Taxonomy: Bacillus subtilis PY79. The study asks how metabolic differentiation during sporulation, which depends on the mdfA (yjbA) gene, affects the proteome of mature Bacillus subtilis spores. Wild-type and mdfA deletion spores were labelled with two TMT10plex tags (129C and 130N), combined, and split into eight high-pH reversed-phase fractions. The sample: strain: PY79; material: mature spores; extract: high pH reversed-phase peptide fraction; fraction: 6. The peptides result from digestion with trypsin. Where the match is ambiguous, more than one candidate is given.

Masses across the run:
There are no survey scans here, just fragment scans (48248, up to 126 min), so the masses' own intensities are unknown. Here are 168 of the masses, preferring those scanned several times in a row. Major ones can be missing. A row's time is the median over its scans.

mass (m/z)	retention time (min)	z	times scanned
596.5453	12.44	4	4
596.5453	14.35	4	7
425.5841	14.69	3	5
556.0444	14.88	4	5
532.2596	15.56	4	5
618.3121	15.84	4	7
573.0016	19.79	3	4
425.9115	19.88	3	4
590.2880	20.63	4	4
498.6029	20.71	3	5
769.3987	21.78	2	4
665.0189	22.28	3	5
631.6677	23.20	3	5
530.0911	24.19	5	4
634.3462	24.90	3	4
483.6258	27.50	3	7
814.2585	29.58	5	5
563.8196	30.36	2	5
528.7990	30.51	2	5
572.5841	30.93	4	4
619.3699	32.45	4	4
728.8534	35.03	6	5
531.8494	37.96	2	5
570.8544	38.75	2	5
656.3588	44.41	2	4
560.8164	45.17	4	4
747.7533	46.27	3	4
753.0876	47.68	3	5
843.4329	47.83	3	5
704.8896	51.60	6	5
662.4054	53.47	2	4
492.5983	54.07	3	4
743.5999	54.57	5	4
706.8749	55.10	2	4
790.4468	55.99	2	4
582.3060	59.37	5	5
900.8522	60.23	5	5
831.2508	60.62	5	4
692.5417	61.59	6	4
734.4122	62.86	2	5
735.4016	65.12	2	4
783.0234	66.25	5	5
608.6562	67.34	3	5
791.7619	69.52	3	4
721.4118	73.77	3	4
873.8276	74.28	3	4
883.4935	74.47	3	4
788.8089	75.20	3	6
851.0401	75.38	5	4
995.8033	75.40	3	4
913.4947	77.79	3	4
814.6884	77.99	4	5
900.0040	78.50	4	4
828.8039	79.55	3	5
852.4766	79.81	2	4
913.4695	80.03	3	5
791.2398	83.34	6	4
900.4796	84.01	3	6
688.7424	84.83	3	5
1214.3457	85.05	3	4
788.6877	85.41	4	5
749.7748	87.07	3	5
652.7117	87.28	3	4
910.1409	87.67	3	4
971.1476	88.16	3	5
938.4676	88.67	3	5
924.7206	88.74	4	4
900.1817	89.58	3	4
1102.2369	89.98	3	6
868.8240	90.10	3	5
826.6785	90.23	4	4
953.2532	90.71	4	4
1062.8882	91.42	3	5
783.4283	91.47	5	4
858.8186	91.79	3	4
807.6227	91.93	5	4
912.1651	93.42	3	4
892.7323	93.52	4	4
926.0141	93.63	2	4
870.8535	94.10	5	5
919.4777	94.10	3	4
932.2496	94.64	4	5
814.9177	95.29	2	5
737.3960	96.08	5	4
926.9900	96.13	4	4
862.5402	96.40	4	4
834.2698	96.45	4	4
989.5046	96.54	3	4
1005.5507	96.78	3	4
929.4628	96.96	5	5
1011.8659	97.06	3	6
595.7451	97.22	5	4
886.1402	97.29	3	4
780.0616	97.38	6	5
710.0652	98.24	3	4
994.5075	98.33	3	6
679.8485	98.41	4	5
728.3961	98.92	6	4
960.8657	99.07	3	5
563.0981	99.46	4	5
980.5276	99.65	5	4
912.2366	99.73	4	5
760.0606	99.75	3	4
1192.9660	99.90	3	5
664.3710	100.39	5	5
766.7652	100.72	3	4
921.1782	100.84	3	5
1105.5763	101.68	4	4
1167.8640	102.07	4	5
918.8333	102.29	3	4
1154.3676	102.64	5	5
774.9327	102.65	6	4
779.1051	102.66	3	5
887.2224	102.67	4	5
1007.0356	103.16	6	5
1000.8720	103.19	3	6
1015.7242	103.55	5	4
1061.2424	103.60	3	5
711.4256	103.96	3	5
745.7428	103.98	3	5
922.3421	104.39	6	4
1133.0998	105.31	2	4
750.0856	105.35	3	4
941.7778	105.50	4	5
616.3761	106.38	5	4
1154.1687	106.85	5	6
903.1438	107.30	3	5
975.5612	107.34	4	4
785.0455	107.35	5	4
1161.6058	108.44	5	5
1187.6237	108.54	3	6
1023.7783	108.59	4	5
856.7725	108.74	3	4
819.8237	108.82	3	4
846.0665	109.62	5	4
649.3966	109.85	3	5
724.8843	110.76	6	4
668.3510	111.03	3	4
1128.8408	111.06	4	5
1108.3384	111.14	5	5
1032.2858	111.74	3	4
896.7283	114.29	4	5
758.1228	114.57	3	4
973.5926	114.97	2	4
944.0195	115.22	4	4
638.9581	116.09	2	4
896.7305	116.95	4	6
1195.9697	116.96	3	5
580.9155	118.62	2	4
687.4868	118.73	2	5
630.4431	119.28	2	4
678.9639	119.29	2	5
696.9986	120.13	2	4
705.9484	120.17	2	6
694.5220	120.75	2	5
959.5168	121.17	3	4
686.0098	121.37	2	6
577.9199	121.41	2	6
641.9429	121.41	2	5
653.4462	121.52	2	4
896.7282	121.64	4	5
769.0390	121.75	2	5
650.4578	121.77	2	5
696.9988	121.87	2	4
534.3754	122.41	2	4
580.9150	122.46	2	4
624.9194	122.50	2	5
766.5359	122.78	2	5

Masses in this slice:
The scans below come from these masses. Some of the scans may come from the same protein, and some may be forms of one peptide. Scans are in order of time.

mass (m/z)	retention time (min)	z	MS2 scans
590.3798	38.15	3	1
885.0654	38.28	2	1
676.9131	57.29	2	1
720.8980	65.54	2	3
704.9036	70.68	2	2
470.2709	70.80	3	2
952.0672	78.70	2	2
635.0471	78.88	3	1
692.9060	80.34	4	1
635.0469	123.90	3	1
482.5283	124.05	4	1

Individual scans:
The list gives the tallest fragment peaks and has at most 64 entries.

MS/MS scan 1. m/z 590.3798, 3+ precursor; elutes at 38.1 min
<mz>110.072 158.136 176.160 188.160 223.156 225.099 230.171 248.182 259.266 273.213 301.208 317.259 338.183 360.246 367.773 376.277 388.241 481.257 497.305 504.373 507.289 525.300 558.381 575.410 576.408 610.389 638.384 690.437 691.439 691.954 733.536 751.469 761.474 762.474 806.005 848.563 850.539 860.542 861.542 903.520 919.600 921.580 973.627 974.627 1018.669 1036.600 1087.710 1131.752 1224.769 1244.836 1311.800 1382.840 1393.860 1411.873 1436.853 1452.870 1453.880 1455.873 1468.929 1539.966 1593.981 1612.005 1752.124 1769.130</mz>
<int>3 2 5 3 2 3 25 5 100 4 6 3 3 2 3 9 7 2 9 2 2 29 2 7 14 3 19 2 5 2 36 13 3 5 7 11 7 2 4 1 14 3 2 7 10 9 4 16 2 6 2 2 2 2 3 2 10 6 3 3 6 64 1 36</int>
Peptide candidates:
#1 [+229.1629]-ASHILVADK[+229.1629]K[+229.1629] (99%)
Peak labels: 376.277 y1 | 733.536 y2 | 848.563 y3 | 919.600 y4 | 1018.669 y5 | 1131.752 y6 | 1244.836 y7 | 1468.929 y9 | 301.208 b1 | 388.241 b2 | 525.300 b3 | 638.384 b4 | 751.469 b5 | 850.539 b6 | 921.580 b7 | 1036.600 b8 | 1393.860 b9 | 507.289 b3-H2O | 273.213 a1 | 360.246 a2 | 497.305 a3 | 610.389 a4 | 1769.130 prec | 338.183 internal-SHI | 110.072 imm(H) | 230.171 tag ion

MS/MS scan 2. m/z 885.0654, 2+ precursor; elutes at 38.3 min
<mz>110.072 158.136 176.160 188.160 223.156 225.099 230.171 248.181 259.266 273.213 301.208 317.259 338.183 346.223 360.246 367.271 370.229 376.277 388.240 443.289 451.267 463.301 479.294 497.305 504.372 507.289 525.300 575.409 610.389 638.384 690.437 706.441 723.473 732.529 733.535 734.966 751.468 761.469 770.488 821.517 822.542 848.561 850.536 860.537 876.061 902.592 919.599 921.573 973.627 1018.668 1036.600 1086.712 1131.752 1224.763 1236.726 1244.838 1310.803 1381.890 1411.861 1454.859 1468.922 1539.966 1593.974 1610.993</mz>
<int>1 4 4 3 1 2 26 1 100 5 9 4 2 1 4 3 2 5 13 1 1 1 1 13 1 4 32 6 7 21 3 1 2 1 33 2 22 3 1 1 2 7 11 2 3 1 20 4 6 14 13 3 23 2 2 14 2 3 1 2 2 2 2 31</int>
Same neutral mass as scan 1, in a different charge state and at about the same time. Shared peaks include scan 1's y1, y2, y3, y4, y5, y6, y7 and y9.
Peptide candidates:
#1 [+229.1629]-ASHILVADK[+229.1629]K[+229.1629] (99%)
Peak labels: 376.277 y1 | 733.535 y2 | 848.561 y3 | 919.599 y4 | 1018.668 y5 | 1131.752 y6 | 1244.838 y7 | 1381.890 y8 | 1468.922 y9 | 734.966 y9^2+ | 301.208 b1 | 388.240 b2 | 525.300 b3 | 638.384 b4 | 751.468 b5 | 850.536 b6 | 921.573 b7 | 1036.600 b8 | 370.229 b2-H2O | 507.289 b3-H2O | 273.213 a1 | 360.246 a2 | 497.305 a3 | 610.389 a4 | 723.473 a5 | 822.542 a6 | 876.061 prec-H2O^2+ | 225.099 internal-SH | 338.183 internal-SHI | 451.267 internal-SHIL | 463.301 internal-HILV | 110.072 imm(H) | 230.171 tag ion

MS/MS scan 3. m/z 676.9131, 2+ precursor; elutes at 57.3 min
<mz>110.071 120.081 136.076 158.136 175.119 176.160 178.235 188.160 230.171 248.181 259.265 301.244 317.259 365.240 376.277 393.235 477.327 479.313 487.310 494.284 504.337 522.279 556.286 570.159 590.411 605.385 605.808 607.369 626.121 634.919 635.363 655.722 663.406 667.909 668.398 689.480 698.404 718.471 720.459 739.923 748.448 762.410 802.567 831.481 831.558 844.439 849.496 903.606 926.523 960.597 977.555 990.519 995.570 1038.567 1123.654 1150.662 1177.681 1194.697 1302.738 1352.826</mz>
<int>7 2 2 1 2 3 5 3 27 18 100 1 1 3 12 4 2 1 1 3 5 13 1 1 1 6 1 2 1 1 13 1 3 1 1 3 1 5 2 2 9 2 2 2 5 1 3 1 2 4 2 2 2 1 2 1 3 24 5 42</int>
Peptide candidates:
#1 [+229.1629]-YELLTQK[+229.1629] (99%)
Peak labels: 376.277 y1 | 504.337 y2 | 605.385 y3 | 718.471 y4 | 831.558 y5 | 960.597 y6 | 393.235 b1 | 522.279 b2 | 635.363 b3 | 748.448 b4 | 849.496 b5 | 977.555 b6 | 487.310 y2-NH3 | 831.481 b5-H2O | 365.240 a1 | 494.284 a2 | 607.369 a3 | 667.909 prec-H2O^2+ | 668.398 prec-NH3^2+ | 1352.826 prec | 136.076 imm(Y) | 230.171 tag ion

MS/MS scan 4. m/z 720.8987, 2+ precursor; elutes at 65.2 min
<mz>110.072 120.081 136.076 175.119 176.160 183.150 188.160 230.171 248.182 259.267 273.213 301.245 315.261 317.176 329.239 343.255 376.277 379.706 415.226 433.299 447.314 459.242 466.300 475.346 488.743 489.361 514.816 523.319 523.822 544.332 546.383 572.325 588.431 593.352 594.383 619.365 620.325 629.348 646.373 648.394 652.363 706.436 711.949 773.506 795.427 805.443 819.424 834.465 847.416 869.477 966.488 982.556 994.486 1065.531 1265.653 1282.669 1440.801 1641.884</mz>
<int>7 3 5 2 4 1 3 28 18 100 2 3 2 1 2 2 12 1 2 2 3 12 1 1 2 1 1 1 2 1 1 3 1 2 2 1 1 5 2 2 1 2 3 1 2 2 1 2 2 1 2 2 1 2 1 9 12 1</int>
Peptide candidates:
#1 [+229.1629]-GGDLGW[+31.9898]FAK[+229.1629] (90%)
Peak labels: 376.277 y1 | 447.314 y2 | 594.383 y3 | 869.477 y5 | 982.556 y6 | 459.242 b3 | 572.325 b4 | 629.348 b5 | 847.416 b6 | 994.486 b7 | 1065.531 b8 | 795.427 y4-NH3 | 544.332 a4 | 819.424 a6 | 966.488 a7 | 1440.801 prec | 120.081 imm(F) | 230.171 tag ion

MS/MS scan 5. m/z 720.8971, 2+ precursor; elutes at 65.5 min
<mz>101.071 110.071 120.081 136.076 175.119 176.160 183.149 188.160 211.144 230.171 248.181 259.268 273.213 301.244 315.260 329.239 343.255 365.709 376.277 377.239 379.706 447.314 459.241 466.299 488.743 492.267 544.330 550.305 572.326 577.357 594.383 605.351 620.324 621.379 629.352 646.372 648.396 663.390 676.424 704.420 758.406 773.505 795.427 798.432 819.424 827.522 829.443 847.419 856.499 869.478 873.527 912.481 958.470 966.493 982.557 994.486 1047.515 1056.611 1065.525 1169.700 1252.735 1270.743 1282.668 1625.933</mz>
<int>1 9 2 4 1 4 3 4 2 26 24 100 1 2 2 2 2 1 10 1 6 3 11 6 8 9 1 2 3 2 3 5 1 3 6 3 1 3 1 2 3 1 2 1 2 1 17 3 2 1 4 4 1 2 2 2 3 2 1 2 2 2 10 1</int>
Same precursor as scan 4 and at about the same time. Shared peaks include that scan's b6, b7, b8, y1, y2, y3, y5 and y6.
Peptide candidates:
#1 [+229.1629]-GGDLGW[+31.9898]FAK[+229.1629] (90%)
Peak labels: 376.277 y1 | 447.314 y2 | 594.383 y3 | 869.478 y5 | 982.557 y6 | 459.241 b3 | 572.326 b4 | 629.352 b5 | 847.419 b6 | 994.486 b7 | 1065.525 b8 | 577.357 y3-NH3 | 795.427 y4-NH3 | 1047.515 b8-H2O | 544.330 a4 | 819.424 a6 | 966.493 a7 | 120.081 imm(F) | 230.171 tag ion

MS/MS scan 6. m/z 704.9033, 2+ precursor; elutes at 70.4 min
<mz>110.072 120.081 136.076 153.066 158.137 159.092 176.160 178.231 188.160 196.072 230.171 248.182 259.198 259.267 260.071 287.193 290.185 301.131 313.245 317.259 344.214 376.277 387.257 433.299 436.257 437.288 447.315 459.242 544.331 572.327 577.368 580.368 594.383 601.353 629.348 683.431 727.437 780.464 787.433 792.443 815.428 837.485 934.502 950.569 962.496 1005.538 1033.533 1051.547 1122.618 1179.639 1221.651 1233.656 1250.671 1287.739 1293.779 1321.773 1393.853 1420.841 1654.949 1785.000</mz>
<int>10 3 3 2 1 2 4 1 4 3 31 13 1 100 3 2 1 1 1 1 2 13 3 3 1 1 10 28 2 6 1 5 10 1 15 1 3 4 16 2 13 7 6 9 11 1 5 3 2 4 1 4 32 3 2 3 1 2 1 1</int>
Relative to scan 5, the neutral mass is about 31.99 Da lighter. Shared peaks include scan 5's b3, b4, b5, y1, y2 and y3. Moved by the same mass: that scan's b6 to 815.428, b7 to 962.496, b8 to 1033.533, y5 to 837.485, y6 to 950.569.
Peptide candidates:
#1 [+229.1629]-GGDLGWFAK[+229.1629] (99%)
Peak labels: 376.277 y1 | 447.315 y2 | 594.383 y3 | 780.464 y4 | 837.485 y5 | 950.569 y6 | 1122.618 y8 | 287.193 b1 | 344.214 b2 | 459.242 b3 | 572.327 b4 | 629.348 b5 | 815.428 b6 | 962.496 b7 | 1033.533 b8 | 259.198 a1 | 544.331 a4 | 601.353 a5 | 787.433 a6 | 934.502 a7 | 1005.538 a8 | 120.081 imm(F) | 159.092 imm(W) | 230.171 tag ion

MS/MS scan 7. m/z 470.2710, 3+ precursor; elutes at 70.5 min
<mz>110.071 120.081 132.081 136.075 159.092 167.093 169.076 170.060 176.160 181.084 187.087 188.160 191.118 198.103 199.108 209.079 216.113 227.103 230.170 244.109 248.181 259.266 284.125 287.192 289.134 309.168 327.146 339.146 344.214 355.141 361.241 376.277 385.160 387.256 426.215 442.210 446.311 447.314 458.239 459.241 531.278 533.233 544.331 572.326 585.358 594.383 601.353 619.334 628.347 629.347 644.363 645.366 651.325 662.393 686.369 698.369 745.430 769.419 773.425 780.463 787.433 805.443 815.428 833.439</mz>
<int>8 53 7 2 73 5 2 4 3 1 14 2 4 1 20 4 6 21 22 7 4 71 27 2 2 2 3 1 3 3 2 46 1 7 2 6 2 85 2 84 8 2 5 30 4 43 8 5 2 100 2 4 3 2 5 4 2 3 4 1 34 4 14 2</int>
Same neutral mass as scan 6, in a different charge state and at about the same time. The peaks in common include scan 6's b3, b4, b5, b6, y1, y2, y3 and y4.
Peptide candidates:
#1 [+229.1629]-GGDLGWFAK[+229.1629] (99%)
Peak labels: 376.277 y1 | 447.314 y2 | 594.383 y3 | 780.463 y4 | 287.192 b1 | 344.214 b2 | 459.241 b3 | 572.326 b4 | 629.347 b5 | 815.428 b6 | 544.331 a4 | 601.353 a5 | 787.433 a6 | 216.113 internal-GW-CO | 244.109 internal-GW | 120.081 imm(F) | 159.092 imm(W) | 230.170 tag ion

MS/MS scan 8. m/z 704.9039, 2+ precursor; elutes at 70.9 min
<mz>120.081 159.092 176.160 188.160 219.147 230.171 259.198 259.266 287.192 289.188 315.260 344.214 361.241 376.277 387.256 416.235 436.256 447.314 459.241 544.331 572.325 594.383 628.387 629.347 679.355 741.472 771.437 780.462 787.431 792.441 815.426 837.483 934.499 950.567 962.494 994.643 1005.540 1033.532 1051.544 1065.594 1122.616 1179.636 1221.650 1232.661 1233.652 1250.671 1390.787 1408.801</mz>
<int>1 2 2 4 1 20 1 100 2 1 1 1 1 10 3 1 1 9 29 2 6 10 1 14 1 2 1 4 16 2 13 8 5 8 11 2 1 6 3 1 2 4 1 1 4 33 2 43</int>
The same precursor as scan 6. The peaks in common include that scan's b8, y1, y2, y3, y4, y5, y6 and y8.
Peptide candidates:
#1 [+229.1629]-GGDLGWFAK[+229.1629] (99%)
Peak labels: 376.277 y1 | 447.314 y2 | 594.383 y3 | 780.462 y4 | 837.483 y5 | 950.567 y6 | 1065.594 y7 | 1122.616 y8 | 287.192 b1 | 344.214 b2 | 459.241 b3 | 572.325 b4 | 629.347 b5 | 815.426 b6 | 962.494 b7 | 1033.532 b8 | 259.198 a1 | 544.331 a4 | 787.431 a6 | 934.499 a7 | 1005.540 a8 | 1408.801 prec | 120.081 imm(F) | 159.092 imm(W) | 230.171 tag ion

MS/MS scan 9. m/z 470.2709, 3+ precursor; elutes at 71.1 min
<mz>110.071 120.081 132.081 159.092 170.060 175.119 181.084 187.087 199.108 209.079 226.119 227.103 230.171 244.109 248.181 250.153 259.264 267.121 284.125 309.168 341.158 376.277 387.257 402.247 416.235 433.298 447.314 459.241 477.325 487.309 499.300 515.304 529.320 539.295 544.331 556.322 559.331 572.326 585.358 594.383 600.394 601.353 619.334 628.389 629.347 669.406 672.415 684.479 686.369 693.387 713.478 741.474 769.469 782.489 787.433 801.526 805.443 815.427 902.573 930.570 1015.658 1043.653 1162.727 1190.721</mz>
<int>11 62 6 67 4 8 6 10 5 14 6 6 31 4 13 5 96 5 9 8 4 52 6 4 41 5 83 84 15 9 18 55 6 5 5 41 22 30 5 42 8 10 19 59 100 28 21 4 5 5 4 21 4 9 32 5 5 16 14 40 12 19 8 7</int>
The same precursor as scan 7. The peaks in common include that scan's b3, b4, b5, b6, y1, y2 and y3.
Peptide candidates:
#1 [+229.1629]-GGDLGWFAK[+229.1629] (99%)
Peak labels: 376.277 y1 | 447.314 y2 | 594.383 y3 | 459.241 b3 | 572.326 b4 | 629.347 b5 | 815.427 b6 | 544.331 a4 | 601.353 a5 | 787.433 a6 | 120.081 imm(F) | 159.092 imm(W) | 230.171 tag ion
Further peaks fit a co-eluting peptide: [+229.1629]-ADVLLLGPQVR/3 at m/z 470.63, with 175.119 y1 | 402.247 y3 | 416.235 b2 | 499.300 y4 | 515.304 b3 | 556.322 y5 | 628.389 b4 | 669.406 y6 | 741.474 b5 | 782.489 y7

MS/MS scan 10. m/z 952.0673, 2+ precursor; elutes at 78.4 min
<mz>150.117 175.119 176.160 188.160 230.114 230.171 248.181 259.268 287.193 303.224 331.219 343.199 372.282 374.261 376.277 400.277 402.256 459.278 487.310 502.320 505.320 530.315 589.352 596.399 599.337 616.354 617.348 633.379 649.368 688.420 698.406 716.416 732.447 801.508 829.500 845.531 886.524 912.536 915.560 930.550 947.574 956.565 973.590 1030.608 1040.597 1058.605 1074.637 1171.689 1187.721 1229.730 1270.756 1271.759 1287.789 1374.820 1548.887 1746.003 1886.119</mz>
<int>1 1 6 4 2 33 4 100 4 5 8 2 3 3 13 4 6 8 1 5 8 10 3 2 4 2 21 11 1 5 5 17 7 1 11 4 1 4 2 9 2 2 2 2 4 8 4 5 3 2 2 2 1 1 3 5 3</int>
Peptide candidates:
#1 [+229.1629]-TAGASVLTQLVQEK[+229.1629] (99%)
Peak labels: 376.277 y1 | 505.320 y2 | 633.379 y3 | 732.447 y4 | 845.531 y5 | 973.590 y6 | 1074.637 y7 | 1187.721 y8 | 331.219 b1 | 402.256 b2 | 459.278 b3 | 530.315 b4 | 617.348 b5 | 716.416 b6 | 829.500 b7 | 930.550 b8 | 1058.605 b9 | 1171.689 b10 | 1270.756 b11 | 487.310 y2-H2O | 616.354 y3-NH3 | 956.565 y6-NH3 | 599.337 b5-H2O | 698.406 b6-H2O | 912.536 b8-H2O | 1040.597 b9-H2O | 303.224 a1 | 374.261 a2 | 502.320 a4 | 589.352 a5 | 688.420 a6 | 801.508 a7 | 1030.608 a9 | 230.114 internal-TQ | 343.199 internal-LTQ | 230.171 tag ion | 1271.759 b11 iso1

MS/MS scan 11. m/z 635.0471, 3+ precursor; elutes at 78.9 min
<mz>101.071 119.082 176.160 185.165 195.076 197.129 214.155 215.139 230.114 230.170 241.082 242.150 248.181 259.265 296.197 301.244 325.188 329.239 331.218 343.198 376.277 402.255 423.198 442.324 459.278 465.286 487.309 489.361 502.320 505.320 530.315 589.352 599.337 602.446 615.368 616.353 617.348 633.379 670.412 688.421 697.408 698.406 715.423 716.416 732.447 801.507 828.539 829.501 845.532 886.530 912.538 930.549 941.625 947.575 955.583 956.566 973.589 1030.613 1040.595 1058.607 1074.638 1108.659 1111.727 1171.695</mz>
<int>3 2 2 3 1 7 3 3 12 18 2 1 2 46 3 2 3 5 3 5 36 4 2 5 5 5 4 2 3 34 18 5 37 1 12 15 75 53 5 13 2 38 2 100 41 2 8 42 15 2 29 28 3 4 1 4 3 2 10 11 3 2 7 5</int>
Same neutral mass as scan 10, at another charge and at about the same time. Recurring here: that scan's b10, y1, y2, y3, y4, y5, y6 and y7.
Peptide candidates:
#1 [+229.1629]-TAGASVLTQLVQEK[+229.1629] (99%)
Peak labels: 376.277 y1 | 505.320 y2 | 633.379 y3 | 732.447 y4 | 845.532 y5 | 973.589 y6 | 1074.638 y7 | 331.218 b1 | 402.255 b2 | 459.278 b3 | 530.315 b4 | 617.348 b5 | 716.416 b6 | 829.501 b7 | 930.549 b8 | 1058.607 b9 | 1171.695 b10 | 487.309 y2-H2O | 615.368 y3-H2O | 616.353 y3-NH3 | 715.423 y4-NH3 | 955.583 y6-H2O | 956.566 y6-NH3 | 599.337 b5-H2O | 698.406 b6-H2O | 912.538 b8-H2O | 1040.595 b9-H2O | 502.320 a4 | 589.352 a5 | 688.421 a6 | 801.507 a7 | 1030.613 a9 | 197.129 internal-LT-H2O | 214.155 internal-QL-CO | 215.139 internal-LT | 230.114 internal-TQ | 242.150 internal-QL | 325.188 internal-LTQ-H2O | 343.198 internal-LTQ | 101.071 imm(Q) | 230.170 tag ion

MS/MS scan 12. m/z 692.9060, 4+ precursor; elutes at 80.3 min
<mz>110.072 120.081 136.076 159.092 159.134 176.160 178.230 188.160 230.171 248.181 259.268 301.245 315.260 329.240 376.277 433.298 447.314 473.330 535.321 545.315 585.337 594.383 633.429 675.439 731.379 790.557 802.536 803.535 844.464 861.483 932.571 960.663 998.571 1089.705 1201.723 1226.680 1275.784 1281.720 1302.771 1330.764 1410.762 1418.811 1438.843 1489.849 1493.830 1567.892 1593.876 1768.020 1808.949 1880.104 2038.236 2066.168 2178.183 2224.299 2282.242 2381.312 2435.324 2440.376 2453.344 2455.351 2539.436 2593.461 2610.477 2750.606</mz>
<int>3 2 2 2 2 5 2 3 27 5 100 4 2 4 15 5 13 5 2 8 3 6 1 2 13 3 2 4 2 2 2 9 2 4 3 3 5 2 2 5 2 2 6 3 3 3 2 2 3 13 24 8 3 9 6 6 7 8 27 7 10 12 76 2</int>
Peptide candidates:
#1 [+229.1629]-VTDADIK[+229.1629]EYWEGLK[+229.1629]GK[+229.1629] (99%)
Peak labels: 376.277 y1 | 433.298 y2 | 790.557 y3 | 960.663 y5 | 1089.705 y6 | 1275.784 y7 | 1438.843 y8 | 1567.892 y9 | 2038.236 y11 | 2224.299 y13 | 2440.376 y15 | 329.240 b1 | 545.315 b3 | 731.379 b5 | 844.464 b6 | 1201.723 b7 | 1330.764 b8 | 1493.830 b9 | 1808.949 b11 | 301.245 a1 | 1302.771 a8 | 136.076 imm(Y) | 159.092 imm(W) | 230.171 tag ion

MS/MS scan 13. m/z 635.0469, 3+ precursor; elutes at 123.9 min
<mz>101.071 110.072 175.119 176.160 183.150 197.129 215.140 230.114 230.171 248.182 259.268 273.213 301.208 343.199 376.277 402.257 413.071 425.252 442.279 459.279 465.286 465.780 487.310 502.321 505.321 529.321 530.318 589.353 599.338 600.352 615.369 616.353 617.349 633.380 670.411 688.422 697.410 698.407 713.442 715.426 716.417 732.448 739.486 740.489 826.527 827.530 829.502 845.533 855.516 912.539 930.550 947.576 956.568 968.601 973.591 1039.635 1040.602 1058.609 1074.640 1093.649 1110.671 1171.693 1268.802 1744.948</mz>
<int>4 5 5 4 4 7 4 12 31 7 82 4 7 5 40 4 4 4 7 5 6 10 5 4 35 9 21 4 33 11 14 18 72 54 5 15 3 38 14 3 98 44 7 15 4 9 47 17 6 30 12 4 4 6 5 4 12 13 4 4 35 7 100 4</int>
The same precursor as scan 11, but 45 min later. Shared peaks include scan 11's b10, y1, y2, y3, y4, y5, y6 and y7.
Peptide candidates:
#1 [+229.1629]-TAGASVLTQLVQEK[+229.1629] (98%)
Peak labels: 376.277 y1 | 505.321 y2 | 633.380 y3 | 732.448 y4 | 845.533 y5 | 973.591 y6 | 1074.640 y7 | 402.257 b2 | 459.279 b3 | 530.318 b4 | 617.349 b5 | 716.417 b6 | 829.502 b7 | 930.550 b8 | 1058.609 b9 | 1171.693 b10 | 487.310 y2-H2O | 615.369 y3-H2O | 616.353 y3-NH3 | 715.426 y4-NH3 | 827.530 y5-H2O | 956.568 y6-NH3 | 599.338 b5-H2O | 698.407 b6-H2O | 912.539 b8-H2O | 1040.602 b9-H2O | 502.321 a4 | 589.353 a5 | 688.422 a6 | 197.129 internal-LT-H2O | 215.140 internal-LT | 230.114 internal-TQ | 343.199 internal-LTQ | 101.071 imm(Q) | 230.171 tag ion

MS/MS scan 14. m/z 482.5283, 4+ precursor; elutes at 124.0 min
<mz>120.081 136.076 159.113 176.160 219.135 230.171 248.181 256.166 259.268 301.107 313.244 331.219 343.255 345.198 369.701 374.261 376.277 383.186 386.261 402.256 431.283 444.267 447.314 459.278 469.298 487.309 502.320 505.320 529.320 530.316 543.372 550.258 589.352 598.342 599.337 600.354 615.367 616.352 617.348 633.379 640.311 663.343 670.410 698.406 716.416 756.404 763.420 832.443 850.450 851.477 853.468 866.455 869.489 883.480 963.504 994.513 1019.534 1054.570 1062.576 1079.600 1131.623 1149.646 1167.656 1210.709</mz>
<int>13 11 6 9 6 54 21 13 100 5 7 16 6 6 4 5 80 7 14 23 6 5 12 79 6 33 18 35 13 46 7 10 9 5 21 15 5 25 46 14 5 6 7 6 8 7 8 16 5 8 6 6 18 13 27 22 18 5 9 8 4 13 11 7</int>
Peptide candidates: no confident match

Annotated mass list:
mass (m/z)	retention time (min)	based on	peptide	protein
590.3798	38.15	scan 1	[+229.1629]-ASHILVADK[+229.1629]K[+229.1629]	prsA
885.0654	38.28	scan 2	[+229.1629]-ASHILVADK[+229.1629]K[+229.1629]	prsA
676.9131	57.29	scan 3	[+229.1629]-YELLTQK[+229.1629]	prsA
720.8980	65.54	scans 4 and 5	[+229.1629]-GGDLGW[+31.9898]FAK[+229.1629]	prsA
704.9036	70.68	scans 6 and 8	[+229.1629]-GGDLGWFAK[+229.1629]	prsA
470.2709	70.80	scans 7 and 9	[+229.1629]-GGDLGWFAK[+229.1629]	prsA
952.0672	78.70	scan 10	[+229.1629]-TAGASVLTQLVQEK[+229.1629]	prsA
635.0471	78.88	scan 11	[+229.1629]-TAGASVLTQLVQEK[+229.1629]	prsA
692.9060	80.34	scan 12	[+229.1629]-VTDADIK[+229.1629]EYWEGLK[+229.1629]GK[+229.1629]	prsA
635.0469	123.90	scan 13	[+229.1629]-TAGASVLTQLVQEK[+229.1629]	prsA
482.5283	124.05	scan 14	unassigned	-

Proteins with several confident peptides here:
- Scans 1, 2, 3, 4, 5, 6, 7, 8, 9, 10, 11, 12 and 13: 5 peptides of Foldase protein PrsA (prsA, P24327). These scans cover residues 48-61, 107-113, 121-136, 139-148 and 179-187 of its 292 residues.